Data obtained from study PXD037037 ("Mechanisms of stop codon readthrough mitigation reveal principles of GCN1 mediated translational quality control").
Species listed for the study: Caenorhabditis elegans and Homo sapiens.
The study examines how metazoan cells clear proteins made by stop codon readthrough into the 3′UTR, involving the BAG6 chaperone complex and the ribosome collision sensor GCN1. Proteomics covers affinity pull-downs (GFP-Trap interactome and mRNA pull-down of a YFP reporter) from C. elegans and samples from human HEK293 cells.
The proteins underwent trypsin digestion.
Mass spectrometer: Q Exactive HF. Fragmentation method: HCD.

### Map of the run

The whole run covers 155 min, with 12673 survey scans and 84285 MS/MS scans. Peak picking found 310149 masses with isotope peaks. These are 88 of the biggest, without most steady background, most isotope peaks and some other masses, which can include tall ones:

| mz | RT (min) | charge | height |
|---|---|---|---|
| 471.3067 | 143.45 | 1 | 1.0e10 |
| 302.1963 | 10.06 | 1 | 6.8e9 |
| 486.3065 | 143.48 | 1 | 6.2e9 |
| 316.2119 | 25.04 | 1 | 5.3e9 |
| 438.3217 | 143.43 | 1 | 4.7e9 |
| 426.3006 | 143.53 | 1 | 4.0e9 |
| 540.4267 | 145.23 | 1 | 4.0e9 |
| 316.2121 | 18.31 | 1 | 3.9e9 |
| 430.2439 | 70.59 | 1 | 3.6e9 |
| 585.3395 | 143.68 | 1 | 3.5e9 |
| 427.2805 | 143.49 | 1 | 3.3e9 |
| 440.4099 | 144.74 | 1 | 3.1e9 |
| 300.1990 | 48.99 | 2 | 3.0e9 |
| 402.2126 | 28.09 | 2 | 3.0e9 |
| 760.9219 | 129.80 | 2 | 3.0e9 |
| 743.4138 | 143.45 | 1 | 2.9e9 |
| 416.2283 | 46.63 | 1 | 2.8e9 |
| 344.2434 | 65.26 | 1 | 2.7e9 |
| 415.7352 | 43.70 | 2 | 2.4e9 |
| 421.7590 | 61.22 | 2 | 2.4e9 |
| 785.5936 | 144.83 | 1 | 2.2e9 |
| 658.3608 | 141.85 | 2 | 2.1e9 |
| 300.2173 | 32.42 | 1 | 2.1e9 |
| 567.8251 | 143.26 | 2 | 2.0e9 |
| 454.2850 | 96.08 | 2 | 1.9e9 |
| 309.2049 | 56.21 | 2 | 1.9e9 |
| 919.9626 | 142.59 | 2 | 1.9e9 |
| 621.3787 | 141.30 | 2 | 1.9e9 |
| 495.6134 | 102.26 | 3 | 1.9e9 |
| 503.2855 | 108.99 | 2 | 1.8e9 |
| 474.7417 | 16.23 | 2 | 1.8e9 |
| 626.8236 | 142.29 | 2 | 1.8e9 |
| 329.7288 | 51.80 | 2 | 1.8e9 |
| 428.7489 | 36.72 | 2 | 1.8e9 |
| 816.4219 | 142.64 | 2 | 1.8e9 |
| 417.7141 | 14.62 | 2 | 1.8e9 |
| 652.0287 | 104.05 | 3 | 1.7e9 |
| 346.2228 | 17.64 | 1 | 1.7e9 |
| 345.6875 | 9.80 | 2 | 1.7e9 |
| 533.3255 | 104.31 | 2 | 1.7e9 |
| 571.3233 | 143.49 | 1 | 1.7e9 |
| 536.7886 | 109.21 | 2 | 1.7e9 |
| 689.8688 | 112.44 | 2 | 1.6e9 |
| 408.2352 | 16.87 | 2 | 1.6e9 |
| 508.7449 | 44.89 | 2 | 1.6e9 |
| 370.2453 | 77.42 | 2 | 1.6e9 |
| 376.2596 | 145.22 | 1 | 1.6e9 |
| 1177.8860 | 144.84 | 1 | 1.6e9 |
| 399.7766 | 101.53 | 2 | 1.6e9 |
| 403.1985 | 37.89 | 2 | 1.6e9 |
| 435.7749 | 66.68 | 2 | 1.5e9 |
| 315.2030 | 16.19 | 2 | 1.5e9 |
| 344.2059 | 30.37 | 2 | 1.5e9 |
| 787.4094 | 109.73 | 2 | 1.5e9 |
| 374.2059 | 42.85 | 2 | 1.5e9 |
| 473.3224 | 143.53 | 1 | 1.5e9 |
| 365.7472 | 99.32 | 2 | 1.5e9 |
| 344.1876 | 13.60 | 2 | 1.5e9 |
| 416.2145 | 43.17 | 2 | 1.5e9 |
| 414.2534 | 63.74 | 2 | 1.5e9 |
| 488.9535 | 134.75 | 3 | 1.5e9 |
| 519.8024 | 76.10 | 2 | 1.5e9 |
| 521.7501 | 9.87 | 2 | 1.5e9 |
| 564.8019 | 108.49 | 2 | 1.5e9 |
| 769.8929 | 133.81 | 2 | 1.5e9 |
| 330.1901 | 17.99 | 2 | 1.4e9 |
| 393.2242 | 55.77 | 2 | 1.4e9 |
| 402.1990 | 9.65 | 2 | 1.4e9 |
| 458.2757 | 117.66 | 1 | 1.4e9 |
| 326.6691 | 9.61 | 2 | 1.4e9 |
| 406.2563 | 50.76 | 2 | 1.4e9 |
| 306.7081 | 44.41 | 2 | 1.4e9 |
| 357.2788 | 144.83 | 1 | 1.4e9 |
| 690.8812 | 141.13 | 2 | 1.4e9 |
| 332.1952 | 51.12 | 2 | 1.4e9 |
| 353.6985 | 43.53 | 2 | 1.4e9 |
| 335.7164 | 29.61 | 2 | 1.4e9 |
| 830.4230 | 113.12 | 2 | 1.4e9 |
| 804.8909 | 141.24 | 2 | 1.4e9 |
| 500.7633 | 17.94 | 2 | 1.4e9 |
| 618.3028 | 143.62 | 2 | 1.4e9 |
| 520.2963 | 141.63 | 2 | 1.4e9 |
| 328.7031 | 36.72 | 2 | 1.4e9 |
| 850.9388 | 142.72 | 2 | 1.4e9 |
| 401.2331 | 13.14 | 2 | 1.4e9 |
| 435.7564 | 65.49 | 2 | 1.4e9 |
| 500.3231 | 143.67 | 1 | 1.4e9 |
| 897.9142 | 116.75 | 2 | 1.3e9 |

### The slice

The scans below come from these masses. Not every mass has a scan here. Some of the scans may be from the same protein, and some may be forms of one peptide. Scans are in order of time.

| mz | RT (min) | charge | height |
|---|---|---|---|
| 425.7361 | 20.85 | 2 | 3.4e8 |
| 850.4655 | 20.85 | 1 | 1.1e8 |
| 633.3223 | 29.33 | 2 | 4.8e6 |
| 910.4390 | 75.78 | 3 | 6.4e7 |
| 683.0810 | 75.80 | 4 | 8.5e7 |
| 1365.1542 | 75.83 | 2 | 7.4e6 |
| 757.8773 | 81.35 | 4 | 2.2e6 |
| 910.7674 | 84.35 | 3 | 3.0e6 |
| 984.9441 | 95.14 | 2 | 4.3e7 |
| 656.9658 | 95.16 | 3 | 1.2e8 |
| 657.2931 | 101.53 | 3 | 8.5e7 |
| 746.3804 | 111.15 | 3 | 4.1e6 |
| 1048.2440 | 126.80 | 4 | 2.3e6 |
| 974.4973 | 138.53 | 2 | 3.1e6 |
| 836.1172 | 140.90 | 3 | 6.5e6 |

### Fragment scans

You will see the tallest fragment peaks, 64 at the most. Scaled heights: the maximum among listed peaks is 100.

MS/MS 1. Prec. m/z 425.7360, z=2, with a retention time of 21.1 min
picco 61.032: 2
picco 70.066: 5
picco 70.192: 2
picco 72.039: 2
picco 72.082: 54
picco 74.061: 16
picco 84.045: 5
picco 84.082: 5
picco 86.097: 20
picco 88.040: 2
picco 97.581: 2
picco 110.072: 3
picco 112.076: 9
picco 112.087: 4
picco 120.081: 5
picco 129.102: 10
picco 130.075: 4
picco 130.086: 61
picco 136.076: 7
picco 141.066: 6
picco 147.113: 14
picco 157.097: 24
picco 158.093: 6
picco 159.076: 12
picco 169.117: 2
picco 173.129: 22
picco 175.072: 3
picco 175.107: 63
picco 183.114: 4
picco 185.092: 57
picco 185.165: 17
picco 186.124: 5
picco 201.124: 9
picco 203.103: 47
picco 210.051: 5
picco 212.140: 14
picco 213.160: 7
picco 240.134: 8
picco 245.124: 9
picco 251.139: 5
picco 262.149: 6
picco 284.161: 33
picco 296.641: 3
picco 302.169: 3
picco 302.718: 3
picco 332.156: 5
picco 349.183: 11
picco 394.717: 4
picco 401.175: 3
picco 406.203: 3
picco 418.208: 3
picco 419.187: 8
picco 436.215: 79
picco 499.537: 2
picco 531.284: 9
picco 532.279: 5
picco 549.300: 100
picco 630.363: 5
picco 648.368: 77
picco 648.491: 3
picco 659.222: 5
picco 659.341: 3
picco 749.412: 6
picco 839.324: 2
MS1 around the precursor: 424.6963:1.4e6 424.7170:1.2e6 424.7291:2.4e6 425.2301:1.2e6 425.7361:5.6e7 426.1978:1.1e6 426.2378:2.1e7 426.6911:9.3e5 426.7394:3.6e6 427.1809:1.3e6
Leading candidate: TTVLSSSR
Match confidence: near certain, 99%
Fragment assignments: y2 262.149; y3 349.183; y4 436.215; y5 549.300; y6 648.368; y7 749.412; b2 203.103; b3 302.169; y1-NH3 158.093; y2-NH3 245.124; y3-NH3 332.156; y4-H2O 418.208; y4-NH3 419.187; y5-H2O 531.284; y6-H2O 630.363; b2-H2O 185.092; b3-H2O 284.161; a1 74.061; a2 175.107; int. TV-CO 173.129; int. SS 175.072; int. TV-H2O 183.114; int. VL-CO 185.165; int. TV 201.124; int. VL 213.160; immonium V 72.082; immonium L/I 86.097; immonium R-NH3 112.087

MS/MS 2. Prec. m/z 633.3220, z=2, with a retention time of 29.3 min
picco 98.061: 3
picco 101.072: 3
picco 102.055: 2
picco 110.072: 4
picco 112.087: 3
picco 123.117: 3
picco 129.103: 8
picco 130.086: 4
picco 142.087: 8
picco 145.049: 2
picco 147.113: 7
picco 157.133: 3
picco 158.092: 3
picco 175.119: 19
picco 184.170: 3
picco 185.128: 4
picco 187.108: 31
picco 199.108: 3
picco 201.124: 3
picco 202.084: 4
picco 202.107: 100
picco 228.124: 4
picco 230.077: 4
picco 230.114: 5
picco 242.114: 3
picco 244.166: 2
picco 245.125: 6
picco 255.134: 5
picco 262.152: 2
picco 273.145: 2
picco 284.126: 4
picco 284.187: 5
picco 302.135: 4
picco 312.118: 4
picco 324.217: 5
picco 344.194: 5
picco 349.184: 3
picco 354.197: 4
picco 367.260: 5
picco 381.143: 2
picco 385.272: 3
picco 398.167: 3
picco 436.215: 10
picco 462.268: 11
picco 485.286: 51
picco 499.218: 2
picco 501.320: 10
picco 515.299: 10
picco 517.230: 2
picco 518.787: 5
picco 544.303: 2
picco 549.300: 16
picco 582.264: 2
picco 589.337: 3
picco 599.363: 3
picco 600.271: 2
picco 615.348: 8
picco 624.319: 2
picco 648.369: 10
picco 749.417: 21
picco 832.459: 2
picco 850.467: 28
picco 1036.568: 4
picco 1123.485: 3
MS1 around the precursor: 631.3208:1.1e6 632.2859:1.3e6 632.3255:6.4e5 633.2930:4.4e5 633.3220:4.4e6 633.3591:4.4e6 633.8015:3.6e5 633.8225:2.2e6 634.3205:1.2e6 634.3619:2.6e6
Relative to scan 1, this peptide measures about 415.17 Da heavier. Recurring here: that scan's y2, y3, y4, y5, y6 and y7.
Leading candidate: NDK[+58.0055]TTVLSSSR
Match confidence: likely, 75%
Runners-up: something unlisted, long shot, 25%
Fragment assignments: y1 175.119; y2 262.152; y3 349.184; y4 436.215; y5 549.300; y6 648.369; y7 749.417; y8 850.467; y9 1036.568; y9++ 518.787; b2 230.077; b4 517.230; y1-NH3 158.092; y2-NH3 245.125; y8-H2O 832.459; b3-H2O 398.167; b4-H2O 499.218; a2 202.084; precursor-H2O++ 624.319; immonium R-NH3 112.087

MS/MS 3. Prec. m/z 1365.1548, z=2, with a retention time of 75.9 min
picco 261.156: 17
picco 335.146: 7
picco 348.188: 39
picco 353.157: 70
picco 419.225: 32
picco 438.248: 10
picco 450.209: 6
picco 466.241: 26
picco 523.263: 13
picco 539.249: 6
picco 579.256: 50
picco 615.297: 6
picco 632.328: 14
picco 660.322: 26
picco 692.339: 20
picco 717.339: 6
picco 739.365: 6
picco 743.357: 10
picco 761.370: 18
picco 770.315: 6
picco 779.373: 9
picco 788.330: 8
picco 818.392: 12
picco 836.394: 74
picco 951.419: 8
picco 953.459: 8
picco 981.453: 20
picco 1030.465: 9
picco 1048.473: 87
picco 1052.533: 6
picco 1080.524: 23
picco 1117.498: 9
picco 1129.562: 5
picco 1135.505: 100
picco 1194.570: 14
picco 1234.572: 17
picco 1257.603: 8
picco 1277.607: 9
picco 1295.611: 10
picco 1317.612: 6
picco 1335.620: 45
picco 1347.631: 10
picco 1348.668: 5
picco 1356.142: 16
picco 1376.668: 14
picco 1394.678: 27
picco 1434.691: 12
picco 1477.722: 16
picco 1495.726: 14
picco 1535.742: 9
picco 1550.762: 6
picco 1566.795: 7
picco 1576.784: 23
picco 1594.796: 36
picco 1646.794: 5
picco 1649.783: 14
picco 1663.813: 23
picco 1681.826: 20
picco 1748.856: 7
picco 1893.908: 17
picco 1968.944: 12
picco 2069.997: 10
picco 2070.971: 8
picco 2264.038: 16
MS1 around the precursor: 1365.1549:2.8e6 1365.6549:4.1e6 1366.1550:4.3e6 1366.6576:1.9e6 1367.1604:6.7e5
Leading candidate: TNHIGHTGYVNTVTVSPDGSLC[+57.0215]ASGGK
Match confidence: near certain, 99%
Fragment assignments: y3 261.156; y4 348.188; y5 419.225; y6 579.256; y7 692.339; y8 779.373; y9 836.394; y10 951.419; y11 1048.473; y12 1135.505; y13 1234.572; y14 1335.620; y15 1434.691; y16 1535.742; y17 1649.783; y18 1748.856; y20 1968.944; y21 2069.997; y25++ 1257.603; b3 353.157; b4 466.241; b5 523.263; b6 660.322; b7 761.370; b8 818.392; b9 981.453; b10 1080.524; b11 1194.570; b12 1295.611; b13 1394.678; b14 1495.726; b15 1594.796; b16 1681.826; b18 1893.908; y11-H2O 1030.465; y12-H2O 1117.498; y14-H2O 1317.612; b3-H2O 335.146; b7-H2O 743.357; b12-H2O 1277.607; b13-H2O 1376.668; b14-H2O 1477.722; b14-H2O++ 739.365; b15-H2O 1576.784; b16-H2O 1663.813; a4 438.248; a6 632.328; a9 953.459; a10 1052.533; a15 1566.795; precursor-H2O++ 1356.142

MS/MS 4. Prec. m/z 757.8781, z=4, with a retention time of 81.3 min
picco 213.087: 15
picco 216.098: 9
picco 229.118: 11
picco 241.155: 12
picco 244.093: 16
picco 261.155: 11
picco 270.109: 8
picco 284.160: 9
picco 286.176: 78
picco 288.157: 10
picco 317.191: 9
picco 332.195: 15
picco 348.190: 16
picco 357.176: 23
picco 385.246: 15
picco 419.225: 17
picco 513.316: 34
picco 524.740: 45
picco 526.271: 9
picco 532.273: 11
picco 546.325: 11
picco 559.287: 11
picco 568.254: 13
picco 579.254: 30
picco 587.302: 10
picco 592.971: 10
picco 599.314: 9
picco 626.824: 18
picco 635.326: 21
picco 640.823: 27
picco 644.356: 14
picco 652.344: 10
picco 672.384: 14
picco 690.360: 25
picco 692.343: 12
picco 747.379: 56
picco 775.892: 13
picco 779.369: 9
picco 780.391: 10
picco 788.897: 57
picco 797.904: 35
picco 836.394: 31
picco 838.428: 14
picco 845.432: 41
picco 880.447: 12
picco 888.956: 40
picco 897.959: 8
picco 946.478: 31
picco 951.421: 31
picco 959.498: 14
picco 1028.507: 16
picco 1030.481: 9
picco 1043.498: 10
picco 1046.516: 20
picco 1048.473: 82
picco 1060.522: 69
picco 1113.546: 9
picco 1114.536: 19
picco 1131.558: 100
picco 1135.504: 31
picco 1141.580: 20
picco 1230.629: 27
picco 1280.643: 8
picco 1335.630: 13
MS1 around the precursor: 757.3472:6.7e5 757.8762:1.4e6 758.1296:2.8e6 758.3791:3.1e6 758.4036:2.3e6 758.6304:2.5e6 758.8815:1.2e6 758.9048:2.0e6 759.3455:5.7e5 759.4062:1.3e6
Compared with scan 3, this peptide measures about 299.19 Da heavier. Shared peaks include that scan's y6, y7, y8, y9, y10, y11, y12 and y14. Moved by the same mass: scan 3's b3 to 652.344 (b5 here), b6 to 959.498 (b8 here), b9 to 1280.643 (b11 here).
Leading candidate: LK[+58.0055]TNHIGHTGYVNTVTVSPDGSLC[+57.0215]ASGGK
Match confidence: likely, 70%
Runners-up: something unlisted, long shot, 30%
Fragment assignments: y3 261.155; y4 348.190; y5 419.225; y6 579.254; y7 692.343; y8 779.369; y9 836.394; y10 951.421; y11 1048.473; y11++ 524.740; y12 1135.504; y12++ 568.254; y14 1335.630; b5 652.344; b8 959.498; b10++ 559.287; b11 1280.643; b11++ 640.823; b12++ 690.360; b13++ 747.379; b14++ 797.904; b14+++ 532.273; b16++ 897.959; b5-NH3 635.326; b14-H2O++ 788.897; b15-H2O++ 838.428; b16-H2O++ 888.956; int. PD 213.087; int. TN 216.098; int. PDG 270.109; int. VSP 284.160; int. K[+58.0055]T 288.157

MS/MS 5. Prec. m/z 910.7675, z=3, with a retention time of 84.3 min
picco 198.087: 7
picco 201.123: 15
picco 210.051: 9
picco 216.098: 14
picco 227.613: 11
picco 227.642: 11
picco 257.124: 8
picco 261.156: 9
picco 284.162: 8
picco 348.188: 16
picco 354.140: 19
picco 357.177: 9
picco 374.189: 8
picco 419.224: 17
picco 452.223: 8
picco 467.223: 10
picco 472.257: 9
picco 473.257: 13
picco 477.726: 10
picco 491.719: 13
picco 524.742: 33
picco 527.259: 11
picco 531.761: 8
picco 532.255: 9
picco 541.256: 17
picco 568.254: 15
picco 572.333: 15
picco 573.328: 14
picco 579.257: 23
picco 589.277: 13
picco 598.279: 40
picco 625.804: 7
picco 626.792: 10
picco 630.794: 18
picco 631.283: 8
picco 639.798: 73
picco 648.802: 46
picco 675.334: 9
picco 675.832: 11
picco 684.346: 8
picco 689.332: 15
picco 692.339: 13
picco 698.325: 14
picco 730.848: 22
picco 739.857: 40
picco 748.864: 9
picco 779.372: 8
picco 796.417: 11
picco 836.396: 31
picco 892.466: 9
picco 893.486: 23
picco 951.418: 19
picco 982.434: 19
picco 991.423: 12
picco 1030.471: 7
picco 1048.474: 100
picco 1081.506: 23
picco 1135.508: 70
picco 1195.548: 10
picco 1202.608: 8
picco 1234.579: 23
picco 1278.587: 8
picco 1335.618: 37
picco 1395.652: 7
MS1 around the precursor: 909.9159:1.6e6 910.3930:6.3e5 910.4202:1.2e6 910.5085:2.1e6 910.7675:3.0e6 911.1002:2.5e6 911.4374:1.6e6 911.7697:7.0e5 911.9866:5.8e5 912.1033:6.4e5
Against scan 3, the neutral mass is about 0.99 Da heavier. Recurring here: scan 3's y7, y8, y9, y10, y11, y12, y13 and y14. Shifted by that mass: scan 3's b3 to 354.140, b4 to 467.223, b9 to 982.434, b10 to 1081.506, b11 to 1195.548.
Leading candidate: TN[+0.9840]HIGHTGYVNTVTVSPDGSLC[+57.0215]ASGGK
Match confidence: likely, 80%
Runners-up: something unlisted, long shot, 20%
Fragment assignments: y3 261.156; y4 348.188; y5 419.224; y6 579.257; y7 692.339; y8 779.372; y9 836.396; y10 951.418; y11 1048.474; y11++ 524.742; y12 1135.508; y12++ 568.254; y13 1234.579; y14 1335.618; b3 354.140; b4 467.223; b9 982.434; b9++ 491.719; b10 1081.506; b10++ 541.256; b11 1195.548; b11++ 598.279; b12++ 648.802; b13 1395.652; b14++ 748.864; y11-H2O 1030.471; b10-H2O++ 532.255; b11-H2O++ 589.277; b12-H2O 1278.587; b12-H2O++ 639.798; b13-H2O++ 689.332; b14-H2O++ 739.857; int. NT-H2O 198.087; int. TV 201.123; int. NT 216.098; int. VSP 284.162

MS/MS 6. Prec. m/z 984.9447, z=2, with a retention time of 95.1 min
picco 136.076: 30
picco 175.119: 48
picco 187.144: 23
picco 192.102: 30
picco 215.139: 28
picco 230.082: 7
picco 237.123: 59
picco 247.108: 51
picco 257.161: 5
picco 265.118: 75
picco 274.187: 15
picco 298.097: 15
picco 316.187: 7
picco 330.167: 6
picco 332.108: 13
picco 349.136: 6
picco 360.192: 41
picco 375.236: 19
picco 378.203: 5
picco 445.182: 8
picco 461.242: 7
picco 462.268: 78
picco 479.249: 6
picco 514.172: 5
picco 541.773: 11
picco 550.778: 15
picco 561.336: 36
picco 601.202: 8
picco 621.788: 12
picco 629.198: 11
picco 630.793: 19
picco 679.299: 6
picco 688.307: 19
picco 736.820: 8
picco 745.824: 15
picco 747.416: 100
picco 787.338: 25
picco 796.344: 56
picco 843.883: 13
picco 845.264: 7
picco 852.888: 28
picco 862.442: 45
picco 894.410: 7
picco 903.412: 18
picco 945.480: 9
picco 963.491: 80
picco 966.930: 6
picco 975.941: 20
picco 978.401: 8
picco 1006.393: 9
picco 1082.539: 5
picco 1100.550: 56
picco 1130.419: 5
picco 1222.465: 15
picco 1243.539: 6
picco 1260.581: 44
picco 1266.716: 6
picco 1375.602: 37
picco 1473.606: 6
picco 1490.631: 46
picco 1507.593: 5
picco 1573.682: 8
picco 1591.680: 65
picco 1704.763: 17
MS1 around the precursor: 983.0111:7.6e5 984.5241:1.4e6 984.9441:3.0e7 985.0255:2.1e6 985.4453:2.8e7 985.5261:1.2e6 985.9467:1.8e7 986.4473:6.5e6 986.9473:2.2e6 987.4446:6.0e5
Leading candidate: YTITDDC[+57.0215]HTDWVSTVR
Match confidence: near certain, 99%
Fragment assignments: y1 175.119; y2 274.187; y3 375.236; y4 462.268; y5 561.336; y6 747.416; y7 862.442; y8 963.491; y9 1100.550; y9++ 550.778; y10 1260.581; y10++ 630.793; y11 1375.602; y11++ 688.307; y12 1490.631; y12++ 745.824; y13 1591.680; y13++ 796.344; y14 1704.763; y14++ 852.888; y15++ 903.412; b2 265.118; b3 378.203; b4 479.249; b8 1006.393; b10 1222.465; y2-NH3 257.161; y8-H2O 945.480; y9-H2O 1082.539; y9-H2O++ 541.773; y10-H2O++ 621.788; y11-H2O++ 679.299; y12-NH3 1473.606; y12-H2O++ 736.820; y13-H2O 1573.682; y13-H2O++ 787.338; y14-H2O++ 843.883; y15-H2O++ 894.410; b2-H2O 247.108; b3-H2O 360.192; b4-H2O 461.242; a2 237.123; a8 978.401; precursor-H2O++ 975.941; int. TI-CO 187.144; int. TI 215.139; int. C[+57.0215]H 298.097; int. TIT 316.187; int. ITD 330.167; int. TDD 332.108; int. DC[+57.0215]HT 514.172; immonium Y 136.076

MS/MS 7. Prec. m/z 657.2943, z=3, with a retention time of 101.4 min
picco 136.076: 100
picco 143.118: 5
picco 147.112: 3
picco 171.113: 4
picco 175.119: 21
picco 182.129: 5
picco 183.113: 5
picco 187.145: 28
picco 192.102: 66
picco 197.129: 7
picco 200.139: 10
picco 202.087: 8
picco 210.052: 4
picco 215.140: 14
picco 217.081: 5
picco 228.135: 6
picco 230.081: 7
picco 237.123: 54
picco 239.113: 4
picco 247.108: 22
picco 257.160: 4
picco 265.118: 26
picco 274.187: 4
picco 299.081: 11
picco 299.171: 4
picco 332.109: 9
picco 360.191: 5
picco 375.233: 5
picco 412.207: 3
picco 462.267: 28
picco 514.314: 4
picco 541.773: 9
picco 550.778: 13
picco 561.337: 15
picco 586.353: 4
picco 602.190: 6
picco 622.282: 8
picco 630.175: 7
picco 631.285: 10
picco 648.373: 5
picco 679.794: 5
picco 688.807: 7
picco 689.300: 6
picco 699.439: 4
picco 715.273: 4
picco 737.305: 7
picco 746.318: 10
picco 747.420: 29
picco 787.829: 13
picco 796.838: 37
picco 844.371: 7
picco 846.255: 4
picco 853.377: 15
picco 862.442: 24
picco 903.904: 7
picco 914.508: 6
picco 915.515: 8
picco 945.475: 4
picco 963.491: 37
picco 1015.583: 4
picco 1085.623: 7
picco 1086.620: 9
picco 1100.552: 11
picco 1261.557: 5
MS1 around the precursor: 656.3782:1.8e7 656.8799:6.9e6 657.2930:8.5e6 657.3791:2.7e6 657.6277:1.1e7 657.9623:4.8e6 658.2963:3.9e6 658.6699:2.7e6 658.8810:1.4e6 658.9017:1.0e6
Leading candidate: unknown

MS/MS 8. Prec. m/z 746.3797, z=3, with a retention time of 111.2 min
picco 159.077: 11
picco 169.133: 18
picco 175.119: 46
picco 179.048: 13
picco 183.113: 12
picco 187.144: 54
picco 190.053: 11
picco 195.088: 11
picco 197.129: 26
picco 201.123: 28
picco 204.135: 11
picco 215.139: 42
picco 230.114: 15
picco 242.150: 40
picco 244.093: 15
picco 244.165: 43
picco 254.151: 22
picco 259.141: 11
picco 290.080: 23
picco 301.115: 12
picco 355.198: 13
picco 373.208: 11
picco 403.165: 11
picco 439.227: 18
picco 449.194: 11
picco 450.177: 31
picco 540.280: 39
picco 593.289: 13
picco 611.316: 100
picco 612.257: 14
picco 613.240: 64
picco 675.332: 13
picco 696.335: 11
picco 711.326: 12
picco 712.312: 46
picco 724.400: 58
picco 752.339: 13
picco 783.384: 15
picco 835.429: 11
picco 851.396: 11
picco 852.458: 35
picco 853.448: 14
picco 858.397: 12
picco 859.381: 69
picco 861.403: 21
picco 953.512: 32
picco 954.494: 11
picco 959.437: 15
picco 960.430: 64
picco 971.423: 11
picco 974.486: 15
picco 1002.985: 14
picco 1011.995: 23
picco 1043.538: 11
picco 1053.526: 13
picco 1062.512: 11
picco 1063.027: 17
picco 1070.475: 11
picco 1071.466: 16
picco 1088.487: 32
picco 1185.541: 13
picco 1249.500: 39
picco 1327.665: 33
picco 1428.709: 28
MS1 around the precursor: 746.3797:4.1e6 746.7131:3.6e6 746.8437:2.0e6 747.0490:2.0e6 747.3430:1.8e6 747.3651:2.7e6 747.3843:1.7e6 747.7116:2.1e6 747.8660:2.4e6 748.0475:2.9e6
Leading candidate: LTGTLEGHTGW[+31.9898]VTQIATYTR
Match confidence: very likely, 85%
Runners-up: something unlisted, long shot, 15%
Fragment assignments: y1 175.119; y3 439.227; y4 540.280; y5 611.316; y6 724.400; y7 852.458; y8 953.512; y11 1327.665; y12 1428.709; y13++ 783.384; y18++ 1011.995; y19++ 1062.512; b2 215.139; b4 373.208; b11 1185.541; b11++ 593.289; y2-NH3 259.141; y7-NH3 835.429; y17-H2O++ 974.486; y18-H2O++ 1002.985; y19-H2O++ 1053.526; b2-H2O 197.129; b3-H2O 254.151; b4-H2O 355.198; a2 187.144; a3 244.165; int. TG 159.077; int. VT-H2O 183.113; int. GH 195.088; int. VT 201.123; int. TQ 230.114; int. QI 242.150

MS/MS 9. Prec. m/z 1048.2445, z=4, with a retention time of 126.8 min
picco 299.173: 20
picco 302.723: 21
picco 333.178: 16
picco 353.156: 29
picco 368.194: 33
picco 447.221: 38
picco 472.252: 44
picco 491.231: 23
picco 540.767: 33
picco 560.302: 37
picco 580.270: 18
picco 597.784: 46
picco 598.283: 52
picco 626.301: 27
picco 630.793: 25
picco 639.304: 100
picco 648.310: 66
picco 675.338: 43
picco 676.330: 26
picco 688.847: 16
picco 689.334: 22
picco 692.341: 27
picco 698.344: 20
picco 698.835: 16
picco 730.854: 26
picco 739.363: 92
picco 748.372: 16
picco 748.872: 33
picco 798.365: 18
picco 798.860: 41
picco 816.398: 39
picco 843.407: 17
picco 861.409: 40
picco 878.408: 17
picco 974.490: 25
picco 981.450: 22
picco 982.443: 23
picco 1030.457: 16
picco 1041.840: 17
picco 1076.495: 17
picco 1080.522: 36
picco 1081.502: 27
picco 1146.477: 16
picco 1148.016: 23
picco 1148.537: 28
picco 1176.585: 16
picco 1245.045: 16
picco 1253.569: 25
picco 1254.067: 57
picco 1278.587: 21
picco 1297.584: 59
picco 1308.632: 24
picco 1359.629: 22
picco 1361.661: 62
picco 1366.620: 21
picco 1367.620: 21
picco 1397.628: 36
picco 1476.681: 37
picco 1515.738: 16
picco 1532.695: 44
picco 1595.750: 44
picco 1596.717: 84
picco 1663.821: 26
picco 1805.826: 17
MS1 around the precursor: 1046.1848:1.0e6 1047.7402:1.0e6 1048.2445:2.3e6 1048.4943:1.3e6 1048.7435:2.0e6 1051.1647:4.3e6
Leading candidate: TNHIGHTGYVNTVTVSPDGSLC[+57.0215]ASGGKDGQAMLWDLNEGK isolated at M+3
Match confidence: toss-up, 60%
Runners-up: TNHIGHTGYVNTVTVSPDGSLC[+57.0215]ASGGKDGQ[+0.9840]AMLWDLNEGK isolated at M+2, long shot, 25%; TNHIGHTGYVN[+0.9840]TVTVSPDGSLC[+57.0215]ASGGKDGQAMLWDLNEGK isolated at M+2, long shot, 5%
The extra dalton could be deamidation or an isotope peak.
Fragment assignments for the leading candidate: y3 333.178; y4 447.221; y5 560.302; y6 675.338; y7 861.409; y8 974.490; y10 1176.585; y12 1361.661; y13 1476.681; y17 1805.826; y18+++ 626.301; y24++ 1253.569; b3 353.156; b9 981.450; b9++ 491.231; b10 1080.522; b10++ 540.767; b11++ 597.784; b12++ 648.310; b14++ 748.372; y7-H2O 843.407; y10-NH3++ 580.270; y24-NH3++ 1245.045; b12-NH3 1278.587; b12-H2O++ 639.304; b13-H2O++ 688.847; b13-NH3++ 689.334; b14-H2O++ 739.363; b16-H2O 1663.821; b31-H2O++ 1532.695; b11++ M+1 598.283; b14++ M+1 748.872; y24++ M+1 1254.067

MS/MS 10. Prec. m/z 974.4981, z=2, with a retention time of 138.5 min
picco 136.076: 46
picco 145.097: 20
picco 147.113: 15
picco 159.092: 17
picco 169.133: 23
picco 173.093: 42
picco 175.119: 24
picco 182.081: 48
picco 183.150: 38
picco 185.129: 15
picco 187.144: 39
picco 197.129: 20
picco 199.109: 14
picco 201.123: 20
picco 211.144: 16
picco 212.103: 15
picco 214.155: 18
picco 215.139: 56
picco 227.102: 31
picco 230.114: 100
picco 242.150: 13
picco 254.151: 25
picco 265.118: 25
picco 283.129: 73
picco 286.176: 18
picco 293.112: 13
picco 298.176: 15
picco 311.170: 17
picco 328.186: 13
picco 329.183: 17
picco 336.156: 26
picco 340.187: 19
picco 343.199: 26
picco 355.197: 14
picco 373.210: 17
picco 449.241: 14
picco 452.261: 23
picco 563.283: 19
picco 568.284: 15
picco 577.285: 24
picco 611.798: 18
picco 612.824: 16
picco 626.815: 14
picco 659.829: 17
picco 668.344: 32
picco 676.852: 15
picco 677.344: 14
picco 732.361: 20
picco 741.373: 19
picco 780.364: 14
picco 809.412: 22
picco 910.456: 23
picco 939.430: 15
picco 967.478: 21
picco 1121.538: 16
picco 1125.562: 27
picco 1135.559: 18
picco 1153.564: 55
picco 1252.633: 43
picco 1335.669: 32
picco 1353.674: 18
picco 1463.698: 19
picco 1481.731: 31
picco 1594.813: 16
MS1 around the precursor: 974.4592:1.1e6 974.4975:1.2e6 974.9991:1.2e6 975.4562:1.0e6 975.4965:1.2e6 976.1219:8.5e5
Leading candidate: LTGTLEGHTGWVTQIATY
Match confidence: near certain, 99%
Fragment assignments: y1 182.081; y2 283.129; b2 215.139; b4 373.210; b8 809.412; b9 910.456; b10 967.478; b11 1153.564; b11++ 577.285; b12 1252.633; b12++ 626.815; b13 1353.674; b13++ 677.344; b14 1481.731; b14++ 741.373; b15 1594.813; y2-H2O 265.118; y3-H2O 336.156; y4-H2O 449.241; b2-H2O 197.129; b3-H2O 254.151; b4-H2O 355.197; b11-H2O 1135.559; b11-H2O++ 568.284; b13-H2O 1335.669; b13-H2O++ 668.344; b14-H2O++ 732.361; a2 187.144; a11 1125.562; int. AT-CO 145.097; int. AT 173.093; int. IA 185.129; int. VT 201.123; int. TQ-H2O 212.103; int. QI-CO 214.155; int. TQ 230.114; int. QI 242.150; int. IAT 286.176; int. VTQ-H2O 311.170; int. VTQ 329.183; int. TQI 343.199; immonium Y 136.076; immonium W 159.092

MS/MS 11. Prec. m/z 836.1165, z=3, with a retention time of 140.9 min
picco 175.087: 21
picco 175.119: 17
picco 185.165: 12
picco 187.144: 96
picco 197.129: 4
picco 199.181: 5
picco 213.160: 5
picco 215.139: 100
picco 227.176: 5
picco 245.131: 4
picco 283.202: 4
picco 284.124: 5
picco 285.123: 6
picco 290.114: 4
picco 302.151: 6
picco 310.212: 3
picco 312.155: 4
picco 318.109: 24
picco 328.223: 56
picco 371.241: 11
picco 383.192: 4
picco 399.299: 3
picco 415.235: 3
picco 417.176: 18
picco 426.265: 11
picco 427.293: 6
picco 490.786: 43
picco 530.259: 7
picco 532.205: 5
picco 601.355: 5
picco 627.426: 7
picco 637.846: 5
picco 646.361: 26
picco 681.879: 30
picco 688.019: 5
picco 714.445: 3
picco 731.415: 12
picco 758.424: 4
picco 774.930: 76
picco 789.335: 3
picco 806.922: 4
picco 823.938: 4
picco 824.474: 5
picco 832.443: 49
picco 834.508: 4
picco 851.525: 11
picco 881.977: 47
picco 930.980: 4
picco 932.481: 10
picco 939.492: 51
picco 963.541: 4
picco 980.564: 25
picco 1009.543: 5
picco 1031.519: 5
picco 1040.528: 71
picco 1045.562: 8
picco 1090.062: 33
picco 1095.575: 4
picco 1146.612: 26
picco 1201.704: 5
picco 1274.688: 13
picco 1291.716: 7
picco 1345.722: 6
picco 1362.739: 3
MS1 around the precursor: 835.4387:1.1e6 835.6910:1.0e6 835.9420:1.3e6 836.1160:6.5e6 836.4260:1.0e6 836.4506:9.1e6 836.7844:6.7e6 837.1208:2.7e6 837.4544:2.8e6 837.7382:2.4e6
Leading candidate: TILVW[+15.9949]DVDSVAPVDEGPIGRPVR
Match confidence: very likely, 90%
Fragment assignments: y1 175.119; y3 371.241; y8 851.525; y8++ 426.265; y9 980.564; y9++ 490.786; y12 1291.716; y12++ 646.361; y13 1362.739; y13++ 681.879; y14++ 731.415; y15++ 774.930; y16++ 832.443; y17++ 881.977; y18++ 939.492; y19++ 1040.528; y20++ 1090.062; y21++ 1146.612; b2 215.139; b3 328.223; b4 427.293; y9-NH3 963.541; y12-NH3 1274.688; y12-NH3++ 637.846; y13-NH3 1345.722; y16-NH3++ 823.938; y18-NH3++ 930.980; y19-H2O++ 1031.519; b2-H2O 197.129; b3-H2O 310.212; a2 187.144; a4 399.299; int. LV-CO 185.165; int. IL-CO 199.181; int. LV 213.160; int. IL 227.176; int. EGP 284.124; int. W[+15.9949]D-CO 290.114; int. VW[+15.9949] 302.151; int. PVD 312.155; int. W[+15.9949]D 318.109; int. APVD 383.192; int. LVW[+15.9949] 415.235; int. VW[+15.9949]D 417.176; int. LVW[+15.9949]D 530.259; int. W[+15.9949]DVD 532.205

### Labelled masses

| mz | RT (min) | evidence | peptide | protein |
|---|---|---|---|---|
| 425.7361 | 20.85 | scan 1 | TTVLSSSR | rack-1 |
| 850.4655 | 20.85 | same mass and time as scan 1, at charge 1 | TTVLSSSR | rack-1 |
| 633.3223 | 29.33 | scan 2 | NDK[+58.0055]TTVLSSSR (uncertain) | rack-1, if the peptide is right |
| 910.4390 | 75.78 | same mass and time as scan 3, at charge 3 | TNHIGHTGYVNTVTVSPDGSLC[+57.0215]ASGGK | rack-1 |
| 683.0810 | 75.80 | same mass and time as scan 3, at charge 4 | TNHIGHTGYVNTVTVSPDGSLC[+57.0215]ASGGK | rack-1 |
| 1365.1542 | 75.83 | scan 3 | TNHIGHTGYVNTVTVSPDGSLC[+57.0215]ASGGK | rack-1 |
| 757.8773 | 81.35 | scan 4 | LK[+58.0055]TNHIGHTGYVNTVTVSPDGSLC[+57.0215]ASGGK (uncertain) | rack-1, if the peptide is right |
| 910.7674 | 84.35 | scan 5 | TN[+0.9840]HIGHTGYVNTVTVSPDGSLC[+57.0215]ASGGK (uncertain) | rack-1, if the peptide is right |
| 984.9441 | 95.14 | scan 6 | YTITDDC[+57.0215]HTDWVSTVR | rack-1 |
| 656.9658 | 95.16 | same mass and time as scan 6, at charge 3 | YTITDDC[+57.0215]HTDWVSTVR | rack-1 |
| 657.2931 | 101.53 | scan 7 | not assigned | - |
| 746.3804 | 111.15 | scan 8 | LTGTLEGHTGW[+31.9898]VTQIATYTR | rack-1 |
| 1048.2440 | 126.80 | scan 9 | TNHIGHTGYVNTVTVSPDGSLC[+57.0215]ASGGKDGQAMLWDLNEGK isolated at M+3 (uncertain) | rack-1 |
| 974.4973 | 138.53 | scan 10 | LTGTLEGHTGWVTQIATY | rack-1 |
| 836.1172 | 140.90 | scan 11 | TILVW[+15.9949]DVDSVAPVDEGPIGRPVR | rack-1 |

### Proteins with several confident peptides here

- Scans 1, 3, 6, 8, 9, 10 and 11: 7 peptides of Small ribosomal subunit protein RACK1 (rack-1, Q21215). These scans cover residues 8-27, 31-38, 41-63, 146-161 and 192-231 of its 325 residues. Scans 2, 4 and 5 may belong here too.